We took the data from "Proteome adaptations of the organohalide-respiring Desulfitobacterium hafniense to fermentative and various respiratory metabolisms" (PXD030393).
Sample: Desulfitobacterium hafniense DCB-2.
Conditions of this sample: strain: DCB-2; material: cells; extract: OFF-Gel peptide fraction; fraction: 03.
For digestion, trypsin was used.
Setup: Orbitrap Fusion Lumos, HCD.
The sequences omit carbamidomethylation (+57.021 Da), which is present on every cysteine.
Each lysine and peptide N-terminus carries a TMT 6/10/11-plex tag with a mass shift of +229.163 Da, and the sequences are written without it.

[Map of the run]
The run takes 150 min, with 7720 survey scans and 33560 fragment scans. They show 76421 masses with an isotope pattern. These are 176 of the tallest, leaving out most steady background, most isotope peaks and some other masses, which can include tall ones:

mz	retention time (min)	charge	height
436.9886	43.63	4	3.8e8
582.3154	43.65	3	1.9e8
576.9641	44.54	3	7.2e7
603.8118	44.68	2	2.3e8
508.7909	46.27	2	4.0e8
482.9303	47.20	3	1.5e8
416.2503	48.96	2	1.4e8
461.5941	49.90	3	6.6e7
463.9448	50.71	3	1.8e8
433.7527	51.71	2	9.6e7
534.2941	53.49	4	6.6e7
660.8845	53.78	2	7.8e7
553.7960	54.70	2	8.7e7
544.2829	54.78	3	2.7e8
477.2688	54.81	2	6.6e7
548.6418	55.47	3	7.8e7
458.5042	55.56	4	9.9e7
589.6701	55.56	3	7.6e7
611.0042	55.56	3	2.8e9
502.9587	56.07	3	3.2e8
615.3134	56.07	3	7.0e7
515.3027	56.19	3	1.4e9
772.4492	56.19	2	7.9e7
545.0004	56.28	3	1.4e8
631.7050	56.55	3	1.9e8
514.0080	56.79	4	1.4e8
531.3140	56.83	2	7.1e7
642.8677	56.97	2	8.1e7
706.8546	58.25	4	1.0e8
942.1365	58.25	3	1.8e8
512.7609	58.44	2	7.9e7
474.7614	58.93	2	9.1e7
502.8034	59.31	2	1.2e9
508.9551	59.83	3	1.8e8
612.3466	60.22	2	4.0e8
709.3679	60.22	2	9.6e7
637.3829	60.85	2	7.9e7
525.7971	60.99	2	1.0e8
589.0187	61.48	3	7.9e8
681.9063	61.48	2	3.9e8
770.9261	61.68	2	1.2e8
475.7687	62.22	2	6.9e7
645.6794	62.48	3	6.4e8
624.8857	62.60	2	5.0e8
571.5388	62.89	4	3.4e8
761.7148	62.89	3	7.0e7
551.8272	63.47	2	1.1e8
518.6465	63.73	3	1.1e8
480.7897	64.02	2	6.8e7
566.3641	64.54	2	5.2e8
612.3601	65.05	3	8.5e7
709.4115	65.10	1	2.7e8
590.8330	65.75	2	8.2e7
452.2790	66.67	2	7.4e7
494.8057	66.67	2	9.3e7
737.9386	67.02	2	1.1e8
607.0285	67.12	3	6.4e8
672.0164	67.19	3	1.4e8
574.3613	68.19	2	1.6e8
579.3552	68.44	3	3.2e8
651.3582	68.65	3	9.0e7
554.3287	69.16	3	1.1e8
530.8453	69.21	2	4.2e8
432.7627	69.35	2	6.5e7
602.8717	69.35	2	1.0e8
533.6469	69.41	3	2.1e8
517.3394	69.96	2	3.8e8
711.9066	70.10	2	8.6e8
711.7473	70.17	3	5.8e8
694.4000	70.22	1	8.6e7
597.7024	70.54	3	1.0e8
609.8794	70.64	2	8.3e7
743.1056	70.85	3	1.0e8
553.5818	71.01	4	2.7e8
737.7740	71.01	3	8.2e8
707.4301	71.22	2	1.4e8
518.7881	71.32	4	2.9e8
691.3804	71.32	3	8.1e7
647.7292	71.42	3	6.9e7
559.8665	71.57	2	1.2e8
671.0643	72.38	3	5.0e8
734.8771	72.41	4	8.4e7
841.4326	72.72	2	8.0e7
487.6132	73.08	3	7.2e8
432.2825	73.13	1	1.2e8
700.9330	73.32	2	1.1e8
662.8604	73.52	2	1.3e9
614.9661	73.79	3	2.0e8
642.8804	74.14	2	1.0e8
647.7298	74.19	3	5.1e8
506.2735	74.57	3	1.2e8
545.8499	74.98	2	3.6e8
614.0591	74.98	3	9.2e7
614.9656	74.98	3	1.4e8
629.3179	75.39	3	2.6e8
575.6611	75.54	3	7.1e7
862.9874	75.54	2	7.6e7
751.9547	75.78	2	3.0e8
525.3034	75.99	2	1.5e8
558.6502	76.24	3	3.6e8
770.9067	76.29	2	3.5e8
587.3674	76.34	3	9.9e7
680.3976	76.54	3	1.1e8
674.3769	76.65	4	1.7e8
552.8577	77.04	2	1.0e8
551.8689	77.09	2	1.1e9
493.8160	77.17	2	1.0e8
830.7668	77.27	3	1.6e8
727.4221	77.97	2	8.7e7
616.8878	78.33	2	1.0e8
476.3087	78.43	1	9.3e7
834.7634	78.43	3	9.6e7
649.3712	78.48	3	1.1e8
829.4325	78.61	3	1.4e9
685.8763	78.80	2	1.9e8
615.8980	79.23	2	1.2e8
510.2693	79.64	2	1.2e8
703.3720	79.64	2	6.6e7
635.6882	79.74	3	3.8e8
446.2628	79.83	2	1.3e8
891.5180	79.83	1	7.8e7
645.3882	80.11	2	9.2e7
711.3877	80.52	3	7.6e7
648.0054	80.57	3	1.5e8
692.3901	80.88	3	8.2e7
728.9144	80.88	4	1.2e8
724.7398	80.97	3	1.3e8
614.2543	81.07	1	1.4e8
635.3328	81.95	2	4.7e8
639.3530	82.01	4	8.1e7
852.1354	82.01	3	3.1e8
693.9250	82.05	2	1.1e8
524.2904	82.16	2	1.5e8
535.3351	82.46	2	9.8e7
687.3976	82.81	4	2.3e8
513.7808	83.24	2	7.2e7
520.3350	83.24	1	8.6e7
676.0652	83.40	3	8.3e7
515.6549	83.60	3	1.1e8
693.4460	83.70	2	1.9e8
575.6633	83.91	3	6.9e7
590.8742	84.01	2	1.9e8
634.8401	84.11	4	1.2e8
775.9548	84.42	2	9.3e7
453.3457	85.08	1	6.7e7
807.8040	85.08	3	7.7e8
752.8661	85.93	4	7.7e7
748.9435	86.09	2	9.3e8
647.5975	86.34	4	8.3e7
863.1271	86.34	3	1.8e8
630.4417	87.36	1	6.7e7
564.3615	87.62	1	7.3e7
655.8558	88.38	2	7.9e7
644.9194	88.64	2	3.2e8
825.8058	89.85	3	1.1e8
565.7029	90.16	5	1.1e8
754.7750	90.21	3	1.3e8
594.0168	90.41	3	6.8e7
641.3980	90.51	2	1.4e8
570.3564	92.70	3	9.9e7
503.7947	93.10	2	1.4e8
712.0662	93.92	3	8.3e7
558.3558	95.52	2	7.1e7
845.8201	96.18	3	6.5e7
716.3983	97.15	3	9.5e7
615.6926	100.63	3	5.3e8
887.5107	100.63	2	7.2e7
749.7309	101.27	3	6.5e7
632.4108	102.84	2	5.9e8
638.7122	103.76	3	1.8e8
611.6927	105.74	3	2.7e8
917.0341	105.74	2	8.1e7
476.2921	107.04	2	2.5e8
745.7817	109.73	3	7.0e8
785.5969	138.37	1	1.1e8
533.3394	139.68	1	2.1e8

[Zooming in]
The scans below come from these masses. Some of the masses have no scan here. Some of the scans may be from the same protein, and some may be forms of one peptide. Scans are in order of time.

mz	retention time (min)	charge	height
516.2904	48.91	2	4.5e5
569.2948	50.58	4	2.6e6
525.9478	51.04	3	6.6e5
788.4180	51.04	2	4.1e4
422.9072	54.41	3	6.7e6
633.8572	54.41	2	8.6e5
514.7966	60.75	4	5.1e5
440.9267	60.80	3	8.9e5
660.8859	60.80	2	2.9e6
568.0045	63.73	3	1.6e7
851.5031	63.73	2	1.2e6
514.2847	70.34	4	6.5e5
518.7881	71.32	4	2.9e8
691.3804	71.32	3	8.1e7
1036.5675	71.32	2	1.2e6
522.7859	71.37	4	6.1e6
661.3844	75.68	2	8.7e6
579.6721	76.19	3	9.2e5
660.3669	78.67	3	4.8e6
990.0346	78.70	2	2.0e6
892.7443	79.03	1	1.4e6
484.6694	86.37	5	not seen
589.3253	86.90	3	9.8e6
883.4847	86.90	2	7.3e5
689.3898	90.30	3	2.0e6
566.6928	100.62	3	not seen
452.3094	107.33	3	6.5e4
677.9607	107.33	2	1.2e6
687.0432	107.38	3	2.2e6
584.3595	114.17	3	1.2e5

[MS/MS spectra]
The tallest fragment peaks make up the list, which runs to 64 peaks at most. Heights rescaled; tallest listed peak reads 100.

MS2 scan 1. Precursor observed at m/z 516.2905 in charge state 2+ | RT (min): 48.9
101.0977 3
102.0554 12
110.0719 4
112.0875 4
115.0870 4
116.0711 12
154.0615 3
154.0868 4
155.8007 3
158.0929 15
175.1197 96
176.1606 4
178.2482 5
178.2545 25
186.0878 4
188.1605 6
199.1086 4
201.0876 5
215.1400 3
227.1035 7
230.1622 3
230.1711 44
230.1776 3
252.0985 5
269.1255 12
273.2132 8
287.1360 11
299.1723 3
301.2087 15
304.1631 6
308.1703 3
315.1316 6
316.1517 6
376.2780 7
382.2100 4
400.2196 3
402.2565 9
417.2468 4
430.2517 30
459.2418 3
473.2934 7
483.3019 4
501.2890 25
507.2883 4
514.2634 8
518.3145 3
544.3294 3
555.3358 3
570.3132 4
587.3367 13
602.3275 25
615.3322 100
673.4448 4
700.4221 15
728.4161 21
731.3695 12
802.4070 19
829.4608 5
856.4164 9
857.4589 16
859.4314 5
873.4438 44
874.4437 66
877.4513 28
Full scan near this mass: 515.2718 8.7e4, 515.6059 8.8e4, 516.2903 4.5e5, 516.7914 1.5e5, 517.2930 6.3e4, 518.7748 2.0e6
Call: AEANIER
Estimated confidence: probable
Assignments: 175.12 [y(1) +R] | 304.16 [y(2) +E] | 417.25 [y(3) +I] | 602.33 [y(5) +AN] | 731.37 [y(6) +E] | 301.21 [b(1) +A] | 430.25 [b(2) +E] | 501.29 [b(3) +A] | 615.33 [b(4) +N] | 728.42 [b(5) +I] | 857.46 [b(6) +E] | 158.09 [y(1)-NH3] | 287.14 [y(2)-NH3] | 400.22 [y(3)-NH3] | 514.26 [y(4)-NH3] | 273.21 [a(1)] | 402.26 [a(2)] | 473.29 [a(3)] | 587.34 [a(4)] | 700.42 [a(5)] | 829.46 [a(6)] | 507.29 [prec-H2O 2+] | 186.09 [AN internal] | 201.09 [EA internal] | 299.17 [ANI internal] | 315.13 [EAN internal] | 102.06 [E immonium] | 112.09 [R-NH3 immonium] | 230.17 [tag ion]

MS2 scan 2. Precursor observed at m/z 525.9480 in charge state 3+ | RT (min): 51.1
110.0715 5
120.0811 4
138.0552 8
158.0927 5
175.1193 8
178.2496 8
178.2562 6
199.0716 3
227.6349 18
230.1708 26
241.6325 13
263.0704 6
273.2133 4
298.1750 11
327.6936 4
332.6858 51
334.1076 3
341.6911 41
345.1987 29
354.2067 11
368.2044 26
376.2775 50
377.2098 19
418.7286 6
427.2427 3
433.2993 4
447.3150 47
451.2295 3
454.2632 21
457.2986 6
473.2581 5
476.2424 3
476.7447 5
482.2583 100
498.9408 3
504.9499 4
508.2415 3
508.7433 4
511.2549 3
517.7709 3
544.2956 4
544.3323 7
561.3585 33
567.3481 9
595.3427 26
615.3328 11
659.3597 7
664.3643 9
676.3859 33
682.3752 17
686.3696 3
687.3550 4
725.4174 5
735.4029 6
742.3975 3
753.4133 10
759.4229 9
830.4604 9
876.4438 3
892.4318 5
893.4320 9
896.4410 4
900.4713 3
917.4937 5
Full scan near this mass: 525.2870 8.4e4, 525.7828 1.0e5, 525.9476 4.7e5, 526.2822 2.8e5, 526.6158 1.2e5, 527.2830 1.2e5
Call: DHLSAM[Oxidation]DNAK
Estimated confidence: secure
Assignments: 376.28 [y(1) +K] | 447.32 [y(2) +A] | 561.36 [y(3) +N] | 676.39 [y(4) +D] | 345.20 [b(1) +D] | 482.26 [b(2) +H] | 241.63 [b(2) 2+] | 595.34 [b(3) +L] | 298.18 [b(3) 2+] | 682.38 [b(4) +S] | 341.69 [b(4) 2+] | 753.41 [b(5) +A] | 377.21 [b(5) 2+] | 508.24 [b(7) 2+ +M[Oxidation]D] | 544.33 [y(3)-NH3] | 659.36 [y(4)-NH3] | 759.42 [y(5)-CH4SO] | 830.46 [y(6)-CH4SO] | 876.44 [y(6)-H2O] | 917.49 [y(7)-CH4SO] | 664.36 [b(4)-H2O] | 332.69 [b(4)-H2O 2+] | 735.40 [b(5)-H2O] | 368.20 [b(5)-H2O 2+] | 454.26 [a(2)] | 567.35 [a(3)] | 725.42 [a(5)] | 263.07 [M[Oxidation]D internal] | 334.11 [AM[Oxidation]D internal] | 110.07 [H immonium] | 230.17 [tag ion] | 508.74 [b(7) 2+ isotope]

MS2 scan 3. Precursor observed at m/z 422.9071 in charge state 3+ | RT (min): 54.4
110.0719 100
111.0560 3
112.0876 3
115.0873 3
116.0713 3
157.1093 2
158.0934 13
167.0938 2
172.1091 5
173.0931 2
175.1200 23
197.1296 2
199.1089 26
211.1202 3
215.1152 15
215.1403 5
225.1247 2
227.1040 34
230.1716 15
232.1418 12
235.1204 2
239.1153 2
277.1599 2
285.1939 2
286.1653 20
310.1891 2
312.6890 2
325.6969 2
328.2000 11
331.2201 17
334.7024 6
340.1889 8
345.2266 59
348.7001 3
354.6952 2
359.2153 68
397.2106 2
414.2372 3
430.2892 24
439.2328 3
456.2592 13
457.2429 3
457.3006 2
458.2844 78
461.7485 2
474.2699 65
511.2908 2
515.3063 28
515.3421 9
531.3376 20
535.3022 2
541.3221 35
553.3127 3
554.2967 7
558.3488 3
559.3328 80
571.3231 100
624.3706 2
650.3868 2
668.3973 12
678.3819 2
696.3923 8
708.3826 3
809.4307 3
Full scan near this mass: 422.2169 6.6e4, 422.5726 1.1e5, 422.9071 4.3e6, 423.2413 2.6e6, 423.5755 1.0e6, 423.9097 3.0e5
Call: EVTHPELGR
Estimated confidence: secure
Assignments: 175.12 [y(1) +R] | 232.14 [y(2) +G] | 345.23 [y(3) +L] | 474.27 [y(4) +E] | 571.32 [y(5) +P] | 286.17 [y(5) 2+] | 708.38 [y(6) +H] | 354.70 [y(6) 2+] | 809.43 [y(7) +T] | 359.22 [b(1) +E] | 458.28 [b(2) +V] | 559.33 [b(3) +T] | 696.39 [b(4) +H] | 348.70 [b(4) 2+] | 461.75 [b(6) 2+ +PE] | 157.11 [y(1)-H2O] | 158.09 [y(1)-NH3] | 215.12 [y(2)-NH3] | 328.20 [y(3)-NH3] | 456.26 [y(4)-H2O] | 457.24 [y(4)-NH3] | 553.31 [y(5)-H2O] | 554.30 [y(5)-NH3] | 277.16 [y(5)-H2O 2+] | 541.32 [b(3)-H2O] | 678.38 [b(4)-H2O] | 331.22 [a(1)] | 430.29 [a(2)] | 531.34 [a(3)] | 668.40 [a(4)] | 199.11 [PE-CO internal] | 211.12 [TH-CO internal] | 227.10 [PE internal] | 235.12 [HP internal] | 239.12 [TH internal] | 340.19 [PEL internal] | 397.21 [PELG internal] | 110.07 [H immonium] | 112.09 [R-NH3 immonium] | 230.17 [tag ion]

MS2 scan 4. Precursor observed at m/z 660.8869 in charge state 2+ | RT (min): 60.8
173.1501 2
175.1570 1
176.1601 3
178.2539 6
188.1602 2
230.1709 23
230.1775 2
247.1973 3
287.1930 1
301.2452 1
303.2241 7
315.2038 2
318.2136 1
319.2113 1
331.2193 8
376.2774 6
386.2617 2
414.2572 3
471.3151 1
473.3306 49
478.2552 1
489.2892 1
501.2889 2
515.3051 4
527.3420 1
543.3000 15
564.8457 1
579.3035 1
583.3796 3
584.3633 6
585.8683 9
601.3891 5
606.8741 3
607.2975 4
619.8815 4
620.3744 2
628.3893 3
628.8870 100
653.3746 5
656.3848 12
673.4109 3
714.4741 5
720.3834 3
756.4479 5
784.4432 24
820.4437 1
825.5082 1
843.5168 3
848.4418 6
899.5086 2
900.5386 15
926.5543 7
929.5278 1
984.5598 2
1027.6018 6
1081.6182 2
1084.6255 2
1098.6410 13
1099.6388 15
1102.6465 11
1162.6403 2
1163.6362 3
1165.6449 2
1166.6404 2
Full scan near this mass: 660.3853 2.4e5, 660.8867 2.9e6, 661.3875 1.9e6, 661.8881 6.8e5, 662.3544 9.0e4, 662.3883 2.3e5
Call: TM[Oxidation]EIQPK
Estimated confidence: secure
Assignments: 376.28 [y(1) +K] | 473.33 [y(2) +P] | 601.39 [y(3) +Q] | 714.47 [y(4) +I] | 843.52 [y(5) +E] | 331.22 [b(1) +T] | 478.26 [b(2) +M[Oxidation]] | 607.30 [b(3) +E] | 720.38 [b(4) +I] | 848.44 [b(5) +Q] | 583.38 [y(3)-H2O] | 584.36 [y(3)-NH3] | 825.51 [y(5)-H2O] | 926.55 [y(6)-CH4SO] | 414.26 [b(2)-CH4SO] | 543.30 [b(3)-CH4SO] | 656.38 [b(4)-CH4SO] | 784.44 [b(5)-CH4SO] | 303.22 [a(1)] | 579.30 [a(3)] | 820.44 [a(5)] | 628.89 [prec-CH4SO 2+] | 230.17 [tag ion]

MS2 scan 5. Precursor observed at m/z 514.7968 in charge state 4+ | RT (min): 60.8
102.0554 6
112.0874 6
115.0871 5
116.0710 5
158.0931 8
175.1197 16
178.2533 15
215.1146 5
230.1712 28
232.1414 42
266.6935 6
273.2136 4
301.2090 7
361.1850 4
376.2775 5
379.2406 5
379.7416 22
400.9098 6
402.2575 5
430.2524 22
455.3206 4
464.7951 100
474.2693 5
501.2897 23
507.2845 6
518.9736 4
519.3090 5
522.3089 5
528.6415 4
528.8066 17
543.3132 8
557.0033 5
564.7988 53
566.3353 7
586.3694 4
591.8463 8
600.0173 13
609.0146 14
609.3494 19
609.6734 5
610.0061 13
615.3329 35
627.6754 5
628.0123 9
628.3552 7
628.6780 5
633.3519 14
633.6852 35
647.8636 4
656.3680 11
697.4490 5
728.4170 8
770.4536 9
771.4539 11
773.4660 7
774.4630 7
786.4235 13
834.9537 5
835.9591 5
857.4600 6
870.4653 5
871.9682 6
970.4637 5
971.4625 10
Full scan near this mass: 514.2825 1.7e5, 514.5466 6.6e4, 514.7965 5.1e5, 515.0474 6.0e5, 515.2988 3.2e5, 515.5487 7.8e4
Compared with scan 1, the neutral mass is about 1024.59 Da heavier. The peaks in common include scan 1's b(1), b(2), b(3), b(4), b(5), b(6) and y(1).
Call: AEANIERDPKLEGR
Estimated confidence: secure
Assignments: 175.12 [y(1) +R] | 232.14 [y(2) +G] | 361.19 [y(3) +E] | 474.27 [y(4) +L] | 464.80 [y(6) 2+ +PK] | 522.31 [y(7) 2+ +D] | 301.21 [b(1) +A] | 430.25 [b(2) +E] | 501.29 [b(3) +A] | 615.33 [b(4) +N] | 728.42 [b(5) +I] | 857.46 [b(6) +E] | 507.28 [b(7) 2+ +R] | 564.80 [b(8) 2+ +D] | 609.01 [b(12) 3+] | 158.09 [y(1)-NH3] | 215.11 [y(2)-NH3] | 591.85 [y(8)-NH3 2+] | 656.37 [y(9)-NH3 2+] | 273.21 [a(1)] | 402.26 [a(2)] | 455.32 [PK internal] | 697.45 [PKLE internal] | 102.06 [E immonium] | 112.09 [R-NH3 immonium] | 230.17 [tag ion] | 609.35 [b(12) 3+ isotope]

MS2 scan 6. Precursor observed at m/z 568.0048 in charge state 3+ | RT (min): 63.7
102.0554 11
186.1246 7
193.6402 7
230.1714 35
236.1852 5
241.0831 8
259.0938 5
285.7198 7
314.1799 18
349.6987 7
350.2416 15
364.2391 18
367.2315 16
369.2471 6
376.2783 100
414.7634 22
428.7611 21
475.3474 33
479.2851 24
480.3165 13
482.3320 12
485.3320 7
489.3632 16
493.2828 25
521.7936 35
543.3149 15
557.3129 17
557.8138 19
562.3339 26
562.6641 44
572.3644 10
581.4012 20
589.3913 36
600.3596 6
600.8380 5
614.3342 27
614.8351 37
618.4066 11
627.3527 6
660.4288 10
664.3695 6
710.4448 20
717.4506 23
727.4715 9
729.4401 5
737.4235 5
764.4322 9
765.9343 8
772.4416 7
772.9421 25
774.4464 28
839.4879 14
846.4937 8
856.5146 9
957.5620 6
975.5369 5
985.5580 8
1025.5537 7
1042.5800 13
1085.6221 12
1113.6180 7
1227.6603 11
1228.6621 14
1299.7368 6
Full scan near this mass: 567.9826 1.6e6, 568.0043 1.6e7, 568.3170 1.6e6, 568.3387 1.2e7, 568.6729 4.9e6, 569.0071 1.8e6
Call: RLVEEEGANVK
Estimated confidence: secure
Assignments: 376.28 [y(1) +K] | 475.35 [y(2) +V] | 589.39 [y(3) +N] | 660.43 [y(4) +A] | 717.45 [y(5) +G] | 846.49 [y(6) +E] | 975.54 [y(7) +E] | 193.64 [b(1) 2+ +R] | 727.47 [b(4) +LVE] | 364.24 [b(4) 2+] | 856.51 [b(5) +E] | 428.76 [b(5) 2+] | 985.56 [b(6) +E] | 493.28 [b(6) 2+] | 1042.58 [b(7) +G] | 521.79 [b(7) 2+] | 1113.62 [b(8) +A] | 557.31 [b(8) 2+] | 1227.66 [b(9) +N] | 614.33 [b(9) 2+] | 572.36 [y(3)-NH3] | 482.33 [b(2)-NH3] | 581.40 [b(3)-NH3] | 710.44 [b(4)-NH3] | 839.49 [b(5)-NH3] | 1025.55 [b(7)-NH3] | 957.56 [a(6)] | 1085.62 [a(8)] | 562.33 [prec-NH3 3+] | 241.08 [EE-H2O internal] | 259.09 [EE internal] | 102.06 [E immonium] | 230.17 [tag ion] | 557.81 [b(8) 2+ isotope] | 562.66 [prec-NH3 3+ isotope] | 614.84 [b(9) 2+ isotope] | 1228.66 [b(9) isotope]

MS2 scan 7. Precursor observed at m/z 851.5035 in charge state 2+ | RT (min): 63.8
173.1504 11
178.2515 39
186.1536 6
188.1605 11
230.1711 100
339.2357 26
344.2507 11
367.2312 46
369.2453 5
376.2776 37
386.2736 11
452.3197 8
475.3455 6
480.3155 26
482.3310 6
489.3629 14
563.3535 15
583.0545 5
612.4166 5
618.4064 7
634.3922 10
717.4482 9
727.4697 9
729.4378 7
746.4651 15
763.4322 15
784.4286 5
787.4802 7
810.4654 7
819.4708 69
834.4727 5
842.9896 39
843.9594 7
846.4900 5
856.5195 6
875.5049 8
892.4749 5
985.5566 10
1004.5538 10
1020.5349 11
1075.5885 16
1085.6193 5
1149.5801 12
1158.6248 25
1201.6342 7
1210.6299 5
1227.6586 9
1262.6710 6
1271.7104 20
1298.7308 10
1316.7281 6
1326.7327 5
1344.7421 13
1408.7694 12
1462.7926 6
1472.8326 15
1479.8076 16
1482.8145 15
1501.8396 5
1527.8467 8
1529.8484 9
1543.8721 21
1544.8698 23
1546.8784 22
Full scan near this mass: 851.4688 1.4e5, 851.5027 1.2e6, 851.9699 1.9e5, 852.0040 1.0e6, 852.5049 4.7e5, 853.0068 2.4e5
Same neutral mass as scan 6, in a different charge state and at about the same time. Shared peaks include scan 6's b(4), b(5), b(6), b(9), y(1), y(2), y(5) and y(6).
Call: RLVEEEGANVK
Estimated confidence: secure
Assignments: 376.28 [y(1) +K] | 475.35 [y(2) +V] | 717.45 [y(5) +GAN] | 846.49 [y(6) +E] | 1316.73 [y(10)] | 386.27 [b(1) +R] | 727.47 [b(4) +LVE] | 856.52 [b(5) +E] | 985.56 [b(6) +E] | 1227.66 [b(9) +GAN] | 1326.73 [b(10) +V] | 1298.73 [y(10)-H2O] | 482.33 [b(2)-NH3] | 1210.63 [b(9)-NH3] | 842.99 [prec-NH3 2+] | 230.17 [tag ion]

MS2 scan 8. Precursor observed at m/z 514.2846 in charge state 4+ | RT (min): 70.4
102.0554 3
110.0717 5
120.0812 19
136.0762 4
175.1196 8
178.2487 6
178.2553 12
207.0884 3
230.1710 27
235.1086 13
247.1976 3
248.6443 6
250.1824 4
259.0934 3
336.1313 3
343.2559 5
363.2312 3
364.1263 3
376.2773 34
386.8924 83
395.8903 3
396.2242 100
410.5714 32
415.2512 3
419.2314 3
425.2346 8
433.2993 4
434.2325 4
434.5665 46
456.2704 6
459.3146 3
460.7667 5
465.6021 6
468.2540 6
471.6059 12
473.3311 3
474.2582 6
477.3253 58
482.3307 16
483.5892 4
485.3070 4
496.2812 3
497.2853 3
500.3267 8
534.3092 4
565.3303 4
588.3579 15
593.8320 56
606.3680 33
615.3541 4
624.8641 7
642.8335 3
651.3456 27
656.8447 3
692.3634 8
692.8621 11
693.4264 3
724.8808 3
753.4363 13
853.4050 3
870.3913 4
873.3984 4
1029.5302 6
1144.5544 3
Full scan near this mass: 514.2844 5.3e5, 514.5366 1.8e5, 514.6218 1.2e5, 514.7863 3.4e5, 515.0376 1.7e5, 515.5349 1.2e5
Call: LRPNIED[Dehydrated]HDFETK
Estimated confidence: uncertain
Other candidates: LRPNIEDHD[Dehydrated]FETK - outside chance; LRPNIE[Dehydrated]DHDFETK - outside chance
The doubt is over which residue is modified.
Assignments (top candidate): 376.28 [y(1) +K] | 477.33 [y(2) +T] | 606.37 [y(3) +E] | 753.44 [y(4) +F] | 343.26 [b(1) +L] | 250.18 [b(2) 2+ +R] | 593.83 [b(8) 2+] | 396.22 [b(8) 3+] | 651.35 [b(9) 2+ +D] | 434.57 [b(9) 3+] | 724.88 [b(10) 2+ +F] | 483.59 [b(10) 3+] | 459.31 [y(2)-H2O] | 588.36 [y(3)-H2O] | 482.33 [b(2)-NH3] | 693.43 [b(4)-NH3] | 642.83 [b(9)-NH3 2+] | 364.13 [ED[Dehydrated]H internal] | 102.06 [E immonium] | 110.07 [H immonium] | 120.08 [F immonium] | 230.17 [tag ion]

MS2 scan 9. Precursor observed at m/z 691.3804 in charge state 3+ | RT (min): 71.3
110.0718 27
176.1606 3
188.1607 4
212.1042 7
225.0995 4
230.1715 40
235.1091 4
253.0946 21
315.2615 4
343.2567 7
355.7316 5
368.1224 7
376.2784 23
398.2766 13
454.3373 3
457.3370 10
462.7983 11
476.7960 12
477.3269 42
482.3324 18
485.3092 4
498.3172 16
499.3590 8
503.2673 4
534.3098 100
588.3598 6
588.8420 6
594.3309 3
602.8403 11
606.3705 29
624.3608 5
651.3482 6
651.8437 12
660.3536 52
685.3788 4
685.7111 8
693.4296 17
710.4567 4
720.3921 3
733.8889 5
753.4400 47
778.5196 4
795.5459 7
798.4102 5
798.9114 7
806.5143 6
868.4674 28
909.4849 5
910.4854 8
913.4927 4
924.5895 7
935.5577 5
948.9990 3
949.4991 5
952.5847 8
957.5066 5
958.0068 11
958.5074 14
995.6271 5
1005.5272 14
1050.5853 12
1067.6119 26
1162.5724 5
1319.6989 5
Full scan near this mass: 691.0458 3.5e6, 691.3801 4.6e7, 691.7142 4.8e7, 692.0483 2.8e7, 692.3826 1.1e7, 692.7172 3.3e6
Call: LRPNIEDHDFETK
Estimated confidence: secure
Assignments: 376.28 [y(1) +K] | 477.33 [y(2) +T] | 606.37 [y(3) +E] | 753.44 [y(4) +F] | 868.47 [y(5) +D] | 1005.53 [y(6) +H] | 503.27 [y(6) 2+] | 343.26 [b(1) +L] | 499.36 [b(2) +R] | 710.46 [b(4) +PN] | 355.73 [b(4) 2+] | 952.58 [b(6) +IE] | 476.80 [b(6) 2+] | 1067.61 [b(7) +D] | 534.31 [b(7) 2+] | 602.84 [b(8) 2+ +H] | 1319.70 [b(9) +D] | 660.35 [b(9) 2+] | 733.89 [b(10) 2+ +F] | 798.41 [b(11) 2+ +E] | 588.36 [y(3)-H2O] | 482.33 [b(2)-NH3] | 693.43 [b(4)-NH3] | 806.51 [b(5)-NH3] | 935.56 [b(6)-NH3] | 1050.59 [b(7)-NH3] | 594.33 [b(8)-NH3 2+] | 651.35 [b(9)-H2O 2+] | 651.84 [b(9)-NH3 2+] | 315.26 [a(1)] | 924.59 [a(6)] | 685.38 [prec-H2O 3+] | 685.71 [prec-NH3 3+] | 212.10 [PN internal] | 225.10 [DH-CO internal] | 253.09 [DH internal] | 368.12 [DHD internal] | 110.07 [H immonium] | 230.17 [tag ion] | 798.91 [b(11) 2+ isotope]

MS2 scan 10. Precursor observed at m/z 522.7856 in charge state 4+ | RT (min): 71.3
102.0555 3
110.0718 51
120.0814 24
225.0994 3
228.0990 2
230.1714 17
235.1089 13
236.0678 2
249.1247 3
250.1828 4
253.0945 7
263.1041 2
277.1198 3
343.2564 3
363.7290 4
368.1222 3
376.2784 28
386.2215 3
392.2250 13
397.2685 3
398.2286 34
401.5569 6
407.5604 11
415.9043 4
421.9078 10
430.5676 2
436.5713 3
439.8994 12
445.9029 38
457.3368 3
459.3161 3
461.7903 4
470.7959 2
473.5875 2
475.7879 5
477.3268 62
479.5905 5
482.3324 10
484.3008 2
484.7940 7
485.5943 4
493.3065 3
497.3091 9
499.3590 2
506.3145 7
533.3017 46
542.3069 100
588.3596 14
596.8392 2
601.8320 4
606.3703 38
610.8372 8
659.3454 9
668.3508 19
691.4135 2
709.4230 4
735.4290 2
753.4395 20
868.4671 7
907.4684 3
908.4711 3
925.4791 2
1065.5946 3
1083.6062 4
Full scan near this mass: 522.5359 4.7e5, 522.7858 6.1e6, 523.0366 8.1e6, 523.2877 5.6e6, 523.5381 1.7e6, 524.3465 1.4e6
Compared with scan 9, the neutral mass is about 15.99 Da heavier. Recurring here: that scan's b(1), b(2), y(1), y(2), y(3), y(4) and y(5). Shifted by that mass, divided by the ion's charge: that scan's b(4) 2+ to 363.73, b(6) 2+ to 484.79, b(7) to 1083.61, b(7) 2+ to 542.31, b(8) 2+ to 610.84.
Call: LRP[Oxidation]NIEDHDFETK
Estimated confidence: favoured
Assignments: 376.28 [y(1) +K] | 477.33 [y(2) +T] | 606.37 [y(3) +E] | 753.44 [y(4) +F] | 868.47 [y(5) +D] | 343.26 [b(1) +L] | 499.36 [b(2) +R] | 250.18 [b(2) 2+] | 363.73 [b(4) 2+ +P[Oxidation]N] | 484.79 [b(6) 2+ +IE] | 1083.61 [b(7) +D] | 542.31 [b(7) 2+] | 610.84 [b(8) 2+ +H] | 407.56 [b(8) 3+] | 668.35 [b(9) 2+ +D] | 445.90 [b(9) 3+] | 459.32 [y(2)-H2O] | 588.36 [y(3)-H2O] | 735.43 [y(4)-H2O] | 482.33 [b(2)-NH3] | 709.42 [b(4)-NH3] | 475.79 [b(6)-H2O 2+] | 1065.59 [b(7)-H2O] | 533.30 [b(7)-H2O 2+] | 601.83 [b(8)-H2O 2+] | 659.35 [b(9)-H2O 2+] | 225.10 [DH-CO internal] | 228.10 [P[Oxidation]N internal] | 235.11 [DF-CO internal] | 249.12 [FE-CO internal] | 253.09 [DH internal] | 263.10 [DF internal] | 277.12 [FE internal] | 368.12 [DHD internal] | 102.06 [E immonium] | 110.07 [H immonium] | 120.08 [F immonium] | 230.17 [tag ion]

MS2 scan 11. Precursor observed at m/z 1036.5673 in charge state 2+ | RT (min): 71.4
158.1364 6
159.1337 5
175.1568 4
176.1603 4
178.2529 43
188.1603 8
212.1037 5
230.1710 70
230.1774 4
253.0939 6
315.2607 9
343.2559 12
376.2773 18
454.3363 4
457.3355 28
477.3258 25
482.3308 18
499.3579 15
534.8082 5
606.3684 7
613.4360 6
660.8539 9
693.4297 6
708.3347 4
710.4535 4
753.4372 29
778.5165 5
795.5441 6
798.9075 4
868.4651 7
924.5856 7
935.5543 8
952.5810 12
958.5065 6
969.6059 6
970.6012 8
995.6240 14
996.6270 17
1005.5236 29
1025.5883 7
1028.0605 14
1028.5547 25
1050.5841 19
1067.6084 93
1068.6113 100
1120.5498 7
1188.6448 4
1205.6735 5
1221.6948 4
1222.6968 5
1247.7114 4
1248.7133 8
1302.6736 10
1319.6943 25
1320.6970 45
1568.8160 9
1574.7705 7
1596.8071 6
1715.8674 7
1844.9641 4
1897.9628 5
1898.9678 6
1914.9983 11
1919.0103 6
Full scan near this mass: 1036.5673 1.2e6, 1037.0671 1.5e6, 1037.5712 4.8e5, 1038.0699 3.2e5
The same neutral mass as scan 9, at another charge and at about the same time. Shared peaks include that scan's b(7), b(9), y(1), y(2), y(3), y(4), y(5) and y(6).
Call: LRPNIEDHDFETK
Estimated confidence: secure
Assignments: 376.28 [y(1) +K] | 477.33 [y(2) +T] | 606.37 [y(3) +E] | 753.44 [y(4) +F] | 868.47 [y(5) +D] | 1005.52 [y(6) +H] | 1120.55 [y(7) +D] | 343.26 [b(1) +L] | 499.36 [b(2) +R] | 710.45 [b(4) +PN] | 952.58 [b(6) +IE] | 1067.61 [b(7) +D] | 1319.69 [b(9) +HD] | 482.33 [b(2)-NH3] | 693.43 [b(4)-NH3] | 935.55 [b(6)-NH3] | 1050.58 [b(7)-NH3] | 1302.67 [b(9)-NH3] | 315.26 [a(1)] | 924.59 [a(6)] | 1028.06 [prec-NH3 2+] | 230.17 [tag ion] | 1028.55 [prec-NH3 2+ isotope] | 1068.61 [b(7) isotope]

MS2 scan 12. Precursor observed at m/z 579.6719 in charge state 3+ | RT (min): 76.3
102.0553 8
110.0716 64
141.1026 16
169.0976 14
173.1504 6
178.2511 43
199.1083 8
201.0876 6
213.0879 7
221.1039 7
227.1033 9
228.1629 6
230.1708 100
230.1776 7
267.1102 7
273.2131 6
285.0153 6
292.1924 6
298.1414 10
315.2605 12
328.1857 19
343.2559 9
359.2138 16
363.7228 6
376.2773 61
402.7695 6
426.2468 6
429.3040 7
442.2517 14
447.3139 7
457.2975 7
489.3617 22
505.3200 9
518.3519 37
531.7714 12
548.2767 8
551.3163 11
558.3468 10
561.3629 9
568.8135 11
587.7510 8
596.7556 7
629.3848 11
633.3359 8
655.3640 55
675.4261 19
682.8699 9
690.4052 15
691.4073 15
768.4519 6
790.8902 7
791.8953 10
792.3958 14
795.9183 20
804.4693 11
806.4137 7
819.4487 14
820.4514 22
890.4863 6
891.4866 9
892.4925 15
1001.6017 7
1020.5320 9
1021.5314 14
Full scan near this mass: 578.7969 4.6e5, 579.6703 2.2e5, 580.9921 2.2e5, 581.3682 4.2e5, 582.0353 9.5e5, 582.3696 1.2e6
Call: none found

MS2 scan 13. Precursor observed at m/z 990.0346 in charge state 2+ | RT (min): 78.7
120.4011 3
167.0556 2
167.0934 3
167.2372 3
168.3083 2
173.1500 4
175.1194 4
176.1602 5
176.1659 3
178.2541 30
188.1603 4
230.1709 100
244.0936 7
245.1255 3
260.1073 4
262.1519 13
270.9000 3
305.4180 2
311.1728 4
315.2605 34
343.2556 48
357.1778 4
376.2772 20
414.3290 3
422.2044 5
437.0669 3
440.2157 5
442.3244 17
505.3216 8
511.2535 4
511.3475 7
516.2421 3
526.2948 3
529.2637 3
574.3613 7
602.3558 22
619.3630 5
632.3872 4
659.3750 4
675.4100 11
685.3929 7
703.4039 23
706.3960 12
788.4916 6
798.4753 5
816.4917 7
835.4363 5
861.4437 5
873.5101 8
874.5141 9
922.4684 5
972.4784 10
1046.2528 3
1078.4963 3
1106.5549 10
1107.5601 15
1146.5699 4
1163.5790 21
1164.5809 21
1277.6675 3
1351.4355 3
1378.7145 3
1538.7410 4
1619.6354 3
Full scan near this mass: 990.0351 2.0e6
Call: IVCTIGPSSESNEK
Estimated confidence: secure
Assignments: 376.28 [y(1) +K] | 505.32 [y(2) +E] | 619.36 [y(3) +N] | 706.40 [y(4) +S] | 835.44 [y(5) +E] | 922.47 [y(6) +S] | 1106.55 [y(8) +PS] | 1163.58 [y(9) +G] | 343.26 [b(1) +I] | 442.32 [b(2) +V] | 602.36 [b(3) +C] | 703.40 [b(4) +T] | 816.49 [b(5) +I] | 873.51 [b(6) +G] | 685.39 [b(4)-H2O] | 798.48 [b(5)-H2O] | 315.26 [a(1)] | 414.33 [a(2)] | 574.36 [a(3)] | 675.41 [a(4)] | 788.49 [a(5)] | 244.09 [NE internal] | 260.11 [VC internal] | 230.17 [tag ion] | 1164.58 [y(9) isotope]

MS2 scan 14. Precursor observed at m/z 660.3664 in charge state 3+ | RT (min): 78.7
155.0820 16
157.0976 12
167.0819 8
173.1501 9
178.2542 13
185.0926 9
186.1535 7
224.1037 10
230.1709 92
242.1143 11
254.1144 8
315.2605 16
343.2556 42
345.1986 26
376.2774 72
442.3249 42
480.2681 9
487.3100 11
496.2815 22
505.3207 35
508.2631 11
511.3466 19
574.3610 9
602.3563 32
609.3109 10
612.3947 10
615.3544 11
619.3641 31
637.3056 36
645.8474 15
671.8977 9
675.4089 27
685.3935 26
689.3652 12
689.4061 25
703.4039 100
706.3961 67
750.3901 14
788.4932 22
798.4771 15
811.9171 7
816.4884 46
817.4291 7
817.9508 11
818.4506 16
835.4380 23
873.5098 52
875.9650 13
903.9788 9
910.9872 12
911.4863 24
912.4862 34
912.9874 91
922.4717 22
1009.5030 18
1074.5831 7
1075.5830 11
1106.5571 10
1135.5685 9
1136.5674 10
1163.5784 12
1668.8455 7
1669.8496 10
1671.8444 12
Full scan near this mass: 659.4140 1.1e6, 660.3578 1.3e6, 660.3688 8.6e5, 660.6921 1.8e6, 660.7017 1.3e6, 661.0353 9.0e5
The same neutral mass as scan 13, at another charge and at about the same time. Shared peaks include scan 13's y(1), y(2), y(3), y(4), y(5), y(6), y(8) and y(9).
Call: IVCTIGPSSESNEK
Estimated confidence: probable
Assignments: 376.28 [y(1) +K] | 505.32 [y(2) +E] | 619.36 [y(3) +N] | 706.40 [y(4) +S] | 835.44 [y(5) +E] | 922.47 [y(6) +S] | 1009.50 [y(7) +S] | 1106.56 [y(8) +P] | 1163.58 [y(9) +G] | 689.37 [y(11) 2+ +TI] | 343.26 [b(1) +I] | 442.32 [b(2) +V] | 602.36 [b(3) +C] | 703.40 [b(4) +T] | 816.49 [b(5) +I] | 873.51 [b(6) +G] | 487.31 [y(2)-H2O] | 817.43 [y(5)-H2O] | 685.39 [b(4)-H2O] | 798.48 [b(5)-H2O] | 315.26 [a(1)] | 574.36 [a(3)] | 675.41 [a(4)] | 788.49 [a(5)] | 155.08 [GP internal] | 157.10 [PS-CO internal] | 167.08 [PS-H2O internal] | 185.09 [PS internal] | 224.10 [GPS-H2O internal] | 242.11 [GPS internal] | 230.17 [tag ion]

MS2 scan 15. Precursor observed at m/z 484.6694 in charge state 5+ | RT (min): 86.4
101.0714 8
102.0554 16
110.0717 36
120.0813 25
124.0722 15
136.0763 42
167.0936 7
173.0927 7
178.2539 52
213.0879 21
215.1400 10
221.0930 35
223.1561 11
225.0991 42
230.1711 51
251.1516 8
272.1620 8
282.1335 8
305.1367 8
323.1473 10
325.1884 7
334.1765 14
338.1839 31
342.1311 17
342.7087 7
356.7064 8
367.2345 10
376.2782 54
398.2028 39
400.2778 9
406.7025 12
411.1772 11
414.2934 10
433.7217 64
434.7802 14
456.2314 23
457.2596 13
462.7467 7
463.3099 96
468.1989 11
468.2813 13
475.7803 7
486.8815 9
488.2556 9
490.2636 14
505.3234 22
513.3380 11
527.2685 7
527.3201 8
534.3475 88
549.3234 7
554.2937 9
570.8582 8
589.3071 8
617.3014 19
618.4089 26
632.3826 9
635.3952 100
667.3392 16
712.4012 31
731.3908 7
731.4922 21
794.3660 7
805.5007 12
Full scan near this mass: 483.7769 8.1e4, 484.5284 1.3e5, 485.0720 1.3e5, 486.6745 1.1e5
Call: HTPFPDEEAIGQHLIEK
Estimated confidence: secure
Assignments: 376.28 [y(1) +K] | 505.32 [y(2) +E] | 618.41 [y(3) +I] | 731.49 [y(4) +L] | 434.78 [y(5) 2+ +H] | 527.32 [y(7) 2+ +GQ] | 367.23 [b(1) +H] | 468.28 [b(2) +T] | 712.40 [b(4) +PF] | 356.71 [b(4) 2+] | 462.75 [b(6) 2+ +PD] | 527.27 [b(7) 2+ +E] | 323.15 [GQH internal] | 342.13 [PDE internal] | 101.07 [Q immonium] | 102.06 [E immonium] | 110.07 [H immonium] | 120.08 [F immonium] | 230.17 [tag ion]

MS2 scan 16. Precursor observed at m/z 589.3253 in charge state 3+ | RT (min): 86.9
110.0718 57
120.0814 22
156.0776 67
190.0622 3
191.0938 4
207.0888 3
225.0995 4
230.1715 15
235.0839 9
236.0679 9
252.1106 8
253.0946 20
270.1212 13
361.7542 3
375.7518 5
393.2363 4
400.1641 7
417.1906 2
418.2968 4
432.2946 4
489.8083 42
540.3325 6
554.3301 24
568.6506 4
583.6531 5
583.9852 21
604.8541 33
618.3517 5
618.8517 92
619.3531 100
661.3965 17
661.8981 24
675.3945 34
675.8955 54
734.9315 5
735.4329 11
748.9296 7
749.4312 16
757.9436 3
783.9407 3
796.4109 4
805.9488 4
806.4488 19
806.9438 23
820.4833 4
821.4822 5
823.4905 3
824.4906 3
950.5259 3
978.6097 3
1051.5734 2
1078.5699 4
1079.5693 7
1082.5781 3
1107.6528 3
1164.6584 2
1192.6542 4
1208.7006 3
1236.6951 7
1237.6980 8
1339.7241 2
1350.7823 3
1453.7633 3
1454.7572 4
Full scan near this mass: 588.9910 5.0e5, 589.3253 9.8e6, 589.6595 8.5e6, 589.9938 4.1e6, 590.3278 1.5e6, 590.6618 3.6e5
Call: YKIDEELFNH
Estimated confidence: secure
Assignments: 156.08 [y(1) +H] | 270.12 [y(2) +N] | 417.19 [y(3) +F] | 393.24 [b(1) +Y] | 375.75 [b(2) 2+ +K] | 432.29 [b(3) 2+ +I] | 978.61 [b(4) +D] | 489.81 [b(4) 2+] | 1107.65 [b(5) +E] | 554.33 [b(5) 2+] | 1236.70 [b(6) +E] | 618.85 [b(6) 2+] | 675.39 [b(7) 2+ +L] | 748.93 [b(8) 2+ +F] | 805.95 [b(9) 2+ +N] | 252.11 [y(2)-H2O] | 253.09 [y(2)-NH3] | 400.16 [y(3)-NH3] | 1208.70 [a(6)] | 583.65 [prec-NH3 3+] | 110.07 [H immonium] | 120.08 [F immonium] | 230.17 [tag ion] | 619.35 [b(6) 2+ isotope] | 675.90 [b(7) 2+ isotope] | 1237.70 [b(6) isotope]

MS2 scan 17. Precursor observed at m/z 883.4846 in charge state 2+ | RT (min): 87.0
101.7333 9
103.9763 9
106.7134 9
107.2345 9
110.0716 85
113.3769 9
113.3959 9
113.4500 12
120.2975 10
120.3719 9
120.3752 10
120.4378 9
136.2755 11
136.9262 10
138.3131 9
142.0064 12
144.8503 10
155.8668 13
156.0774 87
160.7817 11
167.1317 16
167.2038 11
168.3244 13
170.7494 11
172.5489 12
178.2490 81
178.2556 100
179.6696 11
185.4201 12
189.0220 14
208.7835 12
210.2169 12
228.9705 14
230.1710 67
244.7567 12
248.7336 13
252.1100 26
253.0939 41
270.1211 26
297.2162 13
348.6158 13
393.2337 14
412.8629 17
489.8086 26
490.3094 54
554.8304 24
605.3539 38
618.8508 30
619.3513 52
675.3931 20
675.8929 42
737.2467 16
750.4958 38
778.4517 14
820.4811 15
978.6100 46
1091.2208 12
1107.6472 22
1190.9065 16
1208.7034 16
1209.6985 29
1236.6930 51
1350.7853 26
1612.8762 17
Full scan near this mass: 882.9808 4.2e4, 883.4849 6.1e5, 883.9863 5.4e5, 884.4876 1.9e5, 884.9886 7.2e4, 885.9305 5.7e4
Same neutral mass as scan 16, in a different charge state and at about the same time. Recurring here: that scan's b(1), b(4), b(5), b(6), b(6) 2+, b(7) 2+, y(1) and y(2).
Call: YKIDEELFNH
Estimated confidence: secure
Assignments: 156.08 [y(1) +H] | 270.12 [y(2) +N] | 393.23 [b(1) +Y] | 750.50 [b(2) +K] | 978.61 [b(4) +ID] | 1107.65 [b(5) +E] | 1236.69 [b(6) +E] | 618.85 [b(6) 2+] | 675.39 [b(7) 2+ +L] | 252.11 [y(2)-H2O] | 253.09 [y(2)-NH3] | 1208.70 [a(6)] | 110.07 [H immonium] | 230.17 [tag ion]

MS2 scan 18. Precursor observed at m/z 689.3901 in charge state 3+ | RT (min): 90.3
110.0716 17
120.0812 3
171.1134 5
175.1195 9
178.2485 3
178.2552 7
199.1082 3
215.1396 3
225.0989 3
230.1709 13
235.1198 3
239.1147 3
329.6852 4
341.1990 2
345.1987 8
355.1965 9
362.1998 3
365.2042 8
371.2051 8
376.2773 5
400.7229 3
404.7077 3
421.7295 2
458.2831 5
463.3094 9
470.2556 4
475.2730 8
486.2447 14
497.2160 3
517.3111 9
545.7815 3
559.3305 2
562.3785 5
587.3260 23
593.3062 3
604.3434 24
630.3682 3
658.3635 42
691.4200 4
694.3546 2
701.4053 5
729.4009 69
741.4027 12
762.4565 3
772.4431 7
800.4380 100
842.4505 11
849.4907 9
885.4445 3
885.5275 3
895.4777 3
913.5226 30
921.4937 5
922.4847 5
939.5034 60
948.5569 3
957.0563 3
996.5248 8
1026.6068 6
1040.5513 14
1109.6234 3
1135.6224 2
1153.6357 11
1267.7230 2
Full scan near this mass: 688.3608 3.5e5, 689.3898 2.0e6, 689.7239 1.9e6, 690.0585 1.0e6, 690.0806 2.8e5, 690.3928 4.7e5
Call: DLEAAAILTPTHSGLTAR
Estimated confidence: secure
Assignments: 175.12 [y(1) +R] | 517.31 [y(5)] | 604.34 [y(6) +S] | 741.40 [y(7) +H] | 371.21 [y(7) 2+] | 842.45 [y(8) +T] | 421.73 [y(8) 2+] | 939.50 [y(9) +P] | 470.26 [y(9) 2+] | 1040.55 [y(10) +T] | 1153.64 [y(11) +L] | 345.20 [b(1) +D] | 458.28 [b(2) +L] | 587.33 [b(3) +E] | 658.36 [b(4) +A] | 729.40 [b(5) +A] | 800.44 [b(6) +A] | 913.52 [b(7) +I] | 1026.61 [b(8) +L] | 362.20 [y(7)-H2O 2+] | 921.49 [y(9)-H2O] | 922.48 [y(9)-NH3] | 1135.62 [y(11)-H2O] | 559.33 [a(3)] | 630.37 [a(4)] | 701.41 [a(5)] | 772.44 [a(6)] | 885.53 [a(7)] | 171.11 [GL internal] | 199.11 [TP internal] | 215.14 [LT internal] | 225.10 [HS internal] | 239.11 [TH internal] | 593.31 [PTHSGL internal] | 110.07 [H immonium] | 230.17 [tag ion]

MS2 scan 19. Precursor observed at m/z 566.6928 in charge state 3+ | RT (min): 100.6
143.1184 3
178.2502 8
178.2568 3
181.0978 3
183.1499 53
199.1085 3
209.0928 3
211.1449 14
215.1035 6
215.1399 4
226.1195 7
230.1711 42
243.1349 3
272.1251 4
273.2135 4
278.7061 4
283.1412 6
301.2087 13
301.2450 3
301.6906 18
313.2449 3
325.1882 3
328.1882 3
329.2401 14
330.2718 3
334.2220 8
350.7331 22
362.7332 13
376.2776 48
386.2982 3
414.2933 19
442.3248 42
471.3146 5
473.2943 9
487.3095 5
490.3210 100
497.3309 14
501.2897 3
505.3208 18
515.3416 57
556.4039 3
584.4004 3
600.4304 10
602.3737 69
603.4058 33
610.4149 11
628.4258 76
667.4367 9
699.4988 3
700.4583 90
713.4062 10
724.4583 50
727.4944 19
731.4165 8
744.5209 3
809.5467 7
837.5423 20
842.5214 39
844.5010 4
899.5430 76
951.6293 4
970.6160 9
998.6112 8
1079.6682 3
Call: ALTLVDGVPINK
Estimated confidence: secure
Assignments: 376.28 [y(1) +K] | 490.32 [y(2) +N] | 603.41 [y(3) +I] | 700.46 [y(4) +P] | 350.73 [y(4) 2+] | 301.21 [b(1) +A] | 414.29 [b(2) +L] | 515.34 [b(3) +T] | 628.43 [b(4) +L] | 727.49 [b(5) +V] | 842.52 [b(6) +D] | 899.54 [b(7) +G] | 998.61 [b(8) +V] | 473.29 [y(2)-NH3] | 497.33 [b(3)-H2O] | 610.41 [b(4)-H2O] | 273.21 [a(1)] | 386.30 [a(2)] | 600.43 [a(4)] | 699.50 [a(5)] | 970.62 [a(8)] | 183.15 [PI-CO internal] | 211.14 [PI internal] | 215.10 [VD internal] | 215.14 [LT internal] | 272.13 [VDG internal] | 325.19 [PIN internal] | 328.19 [LVD internal] | 230.17 [tag ion]

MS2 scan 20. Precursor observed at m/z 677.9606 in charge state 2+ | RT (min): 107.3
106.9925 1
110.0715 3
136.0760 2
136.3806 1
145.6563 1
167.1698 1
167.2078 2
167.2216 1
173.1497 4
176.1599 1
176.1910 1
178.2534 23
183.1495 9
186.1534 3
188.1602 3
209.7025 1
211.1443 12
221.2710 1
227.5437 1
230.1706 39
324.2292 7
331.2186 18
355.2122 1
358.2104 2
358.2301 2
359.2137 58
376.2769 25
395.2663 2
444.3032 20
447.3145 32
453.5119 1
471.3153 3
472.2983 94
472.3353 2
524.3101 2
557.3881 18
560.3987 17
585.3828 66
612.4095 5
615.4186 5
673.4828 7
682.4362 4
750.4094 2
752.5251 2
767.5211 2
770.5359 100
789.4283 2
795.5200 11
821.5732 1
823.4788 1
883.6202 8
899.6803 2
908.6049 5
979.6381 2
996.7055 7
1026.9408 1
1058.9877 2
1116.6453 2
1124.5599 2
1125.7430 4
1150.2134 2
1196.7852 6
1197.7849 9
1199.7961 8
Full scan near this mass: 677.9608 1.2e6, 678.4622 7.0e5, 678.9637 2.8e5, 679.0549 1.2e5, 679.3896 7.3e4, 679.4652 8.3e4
Call: ELIPLIAK
Estimated confidence: secure
Assignments: 376.28 [y(1) +K] | 447.31 [y(2) +A] | 560.40 [y(3) +I] | 673.48 [y(4) +L] | 770.54 [y(5) +P] | 883.62 [y(6) +I] | 996.71 [y(7) +L] | 359.21 [b(1) +E] | 472.30 [b(2) +L] | 585.38 [b(3) +I] | 682.44 [b(4) +P] | 795.52 [b(5) +L] | 908.60 [b(6) +I] | 979.64 [b(7) +A] | 331.22 [a(1)] | 444.30 [a(2)] | 557.39 [a(3)] | 767.52 [a(5)] | 183.15 [IP-CO internal] | 211.14 [IP internal] | 324.23 [LIP internal] | 395.27 [PLIA internal] | 230.17 [tag ion]

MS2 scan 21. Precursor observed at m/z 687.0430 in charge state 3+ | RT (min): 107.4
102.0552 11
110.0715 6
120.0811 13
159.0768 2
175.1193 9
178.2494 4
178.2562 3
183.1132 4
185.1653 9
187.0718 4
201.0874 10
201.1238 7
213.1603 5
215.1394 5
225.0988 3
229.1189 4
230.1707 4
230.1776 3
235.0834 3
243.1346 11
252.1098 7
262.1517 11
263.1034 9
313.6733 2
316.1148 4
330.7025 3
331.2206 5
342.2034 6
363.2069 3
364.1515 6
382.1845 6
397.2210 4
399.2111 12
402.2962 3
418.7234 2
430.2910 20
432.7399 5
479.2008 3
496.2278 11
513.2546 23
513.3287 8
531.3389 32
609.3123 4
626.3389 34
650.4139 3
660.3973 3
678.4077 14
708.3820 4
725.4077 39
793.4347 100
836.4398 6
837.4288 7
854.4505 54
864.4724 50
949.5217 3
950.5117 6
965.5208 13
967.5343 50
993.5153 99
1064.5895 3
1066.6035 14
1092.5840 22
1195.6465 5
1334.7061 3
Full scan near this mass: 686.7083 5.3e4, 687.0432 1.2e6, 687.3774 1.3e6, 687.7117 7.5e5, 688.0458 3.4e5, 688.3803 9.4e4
Call: TVTFDAEVLEVINHSR
Estimated confidence: secure
Assignments: 175.12 [y(1) +R] | 262.15 [y(2) +S] | 399.21 [y(3) +H] | 513.25 [y(4) +N] | 626.34 [y(5) +I] | 313.67 [y(5) 2+] | 725.41 [y(6) +V] | 363.21 [y(6) 2+] | 854.45 [y(7) +E] | 967.53 [y(8) +L] | 1066.60 [y(9) +V] | 1195.65 [y(10) +E] | 331.22 [b(1) +T] | 430.29 [b(2) +V] | 531.34 [b(3) +T] | 678.41 [b(4) +F] | 793.43 [b(5) +D] | 864.47 [b(6) +A] | 993.52 [b(7) +E] | 1092.58 [b(8) +V] | 1334.71 [b(10) +LE] | 382.18 [y(3)-NH3] | 496.23 [y(4)-NH3] | 609.31 [y(5)-NH3] | 708.38 [y(6)-NH3] | 836.44 [y(7)-H2O] | 837.43 [y(7)-NH3] | 418.72 [y(7)-H2O 2+] | 949.52 [y(8)-H2O] | 950.51 [y(8)-NH3] | 513.33 [b(3)-H2O] | 660.40 [b(4)-H2O] | 402.30 [a(2)] | 650.41 [a(4)] | 965.52 [a(7)] | 1064.59 [a(8)] | 159.08 [DA-CO internal] | 183.11 [VT-H2O internal] | 185.17 [VL-CO internal] | 187.07 [DA internal] | 201.09 [AE internal] | 201.12 [VT internal] | 213.16 [VL internal] | 215.14 [LE-CO internal] | 225.10 [HS internal] | 229.12 [EV internal] | 243.13 [LE internal] | 252.11 [NH internal] | 263.10 [FD internal] | 316.11 [DAE internal] | 342.20 [EVL internal] | 364.15 [TFD internal] | 102.06 [E immonium] | 110.07 [H immonium] | 120.08 [F immonium] | 230.17 [tag ion]

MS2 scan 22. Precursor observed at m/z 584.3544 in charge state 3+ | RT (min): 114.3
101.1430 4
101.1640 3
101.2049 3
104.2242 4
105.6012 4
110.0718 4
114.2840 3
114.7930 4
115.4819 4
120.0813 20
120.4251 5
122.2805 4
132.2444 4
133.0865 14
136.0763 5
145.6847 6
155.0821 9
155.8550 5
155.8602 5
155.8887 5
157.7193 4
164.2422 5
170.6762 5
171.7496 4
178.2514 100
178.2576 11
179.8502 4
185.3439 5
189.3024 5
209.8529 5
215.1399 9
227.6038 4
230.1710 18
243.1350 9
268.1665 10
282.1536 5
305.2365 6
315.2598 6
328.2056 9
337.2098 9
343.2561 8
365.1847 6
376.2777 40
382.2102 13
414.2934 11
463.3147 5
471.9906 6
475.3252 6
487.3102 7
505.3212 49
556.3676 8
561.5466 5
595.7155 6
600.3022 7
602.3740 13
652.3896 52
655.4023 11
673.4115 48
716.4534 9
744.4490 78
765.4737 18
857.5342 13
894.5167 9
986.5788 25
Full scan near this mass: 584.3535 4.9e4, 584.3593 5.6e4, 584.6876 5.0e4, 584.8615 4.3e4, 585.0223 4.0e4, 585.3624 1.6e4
Call: IATSAALELFQ[Deamidated]K
Estimated confidence: secure
Assignments: 376.28 [y(1) +K] | 505.32 [y(2) +Q[Deamidated]] | 652.39 [y(3) +F] | 765.47 [y(4) +L] | 894.52 [y(5) +E] | 343.26 [b(1) +I] | 414.29 [b(2) +A] | 602.37 [b(4) +TS] | 673.41 [b(5) +A] | 744.45 [b(6) +A] | 857.53 [b(7) +L] | 986.58 [b(8) +E] | 487.31 [y(2)-H2O] | 655.40 [b(5)-H2O] | 315.26 [a(1)] | 716.45 [a(6)] | 215.14 [LE-CO internal] | 243.14 [LE internal] | 120.08 [F immonium] | 230.17 [tag ion]

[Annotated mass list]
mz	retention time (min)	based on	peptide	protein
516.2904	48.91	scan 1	AEANIER	infC
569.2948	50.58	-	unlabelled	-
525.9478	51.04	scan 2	DHLSAM[Oxidation]DNAK	Transposase (B8FXV5)
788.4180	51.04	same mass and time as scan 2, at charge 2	DHLSAM[Oxidation]DNAK	Transposase (B8FXV5)
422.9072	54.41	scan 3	EVTHPELGR	infC
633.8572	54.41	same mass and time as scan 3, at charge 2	EVTHPELGR	infC
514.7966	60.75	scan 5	AEANIERDPKLEGR	infC
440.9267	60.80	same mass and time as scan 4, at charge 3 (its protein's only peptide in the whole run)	TM[Oxidation]EIQPK	60 kDa inner membrane insertion protein (B8G0L5) (rests on one peptide)
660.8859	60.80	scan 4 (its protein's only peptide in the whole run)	TM[Oxidation]EIQPK	60 kDa inner membrane insertion protein (B8G0L5) (rests on one peptide)
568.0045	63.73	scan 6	RLVEEEGANVK	Pyruvate kinase (B8FWG8)
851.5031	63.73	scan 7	RLVEEEGANVK	Pyruvate kinase (B8FWG8)
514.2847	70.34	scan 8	LRPNIED[Dehydrated]HDFETK (only a guess)	infC, if the peptide is right
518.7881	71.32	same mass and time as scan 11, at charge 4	LRPNIEDHDFETK	infC
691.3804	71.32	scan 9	LRPNIEDHDFETK	infC
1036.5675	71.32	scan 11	LRPNIEDHDFETK	infC
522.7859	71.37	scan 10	LRP[Oxidation]NIEDHDFETK (uncertain)	infC, if the peptide is right
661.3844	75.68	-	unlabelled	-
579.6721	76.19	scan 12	unlabelled	-
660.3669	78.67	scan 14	IVCTIGPSSESNEK	Pyruvate kinase (B8FWG8)
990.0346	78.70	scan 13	IVCTIGPSSESNEK	Pyruvate kinase (B8FWG8)
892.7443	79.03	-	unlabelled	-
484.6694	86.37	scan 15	HTPFPDEEAIGQHLIEK	Trigger factor domain protein (B8FW10)
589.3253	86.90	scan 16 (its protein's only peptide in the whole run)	YKIDEELFNH	Transcriptional regulator, TetR family (B8FW70) (rests on one peptide)
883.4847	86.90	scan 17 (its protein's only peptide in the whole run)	YKIDEELFNH	Transcriptional regulator, TetR family (B8FW70) (rests on one peptide)
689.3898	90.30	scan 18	DLEAAAILTPTHSGLTAR	Pyruvate kinase (B8FWG8)
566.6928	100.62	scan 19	ALTLVDGVPINK	ilvE
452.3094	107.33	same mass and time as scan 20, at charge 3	ELIPLIAK	Pyruvate kinase (B8FWG8)
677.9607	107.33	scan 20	ELIPLIAK	Pyruvate kinase (B8FWG8)
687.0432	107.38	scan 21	TVTFDAEVLEVINHSR	Trigger factor domain protein (B8FW10)
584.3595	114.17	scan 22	IATSAALELFQ[Deamidated]K	Pyruvate kinase (B8FWG8)

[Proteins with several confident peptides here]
- Scans 1, 3, 5, 9 and 11: 4 peptides of Translation initiation factor IF-3 (infC, B8FZK0). These scans cover residues 117-129, 153-161 and 173-186 of its 198 residues. Scans 8 and 10 may belong here too.
- Scans 6, 7, 13, 14, 18, 20 and 22: 5 peptides of Pyruvate kinase (Dhaf_2755, B8FWG8). These scans cover residues 6-19, 204-214, 363-380, 487-498 and 510-517 of its 577 residues.
- Scans 15 and 21: 2 peptides of Trigger factor domain protein (Dhaf_0732, B8FW10). These scans cover residues 118-133 and 272-288 of its 311 residues.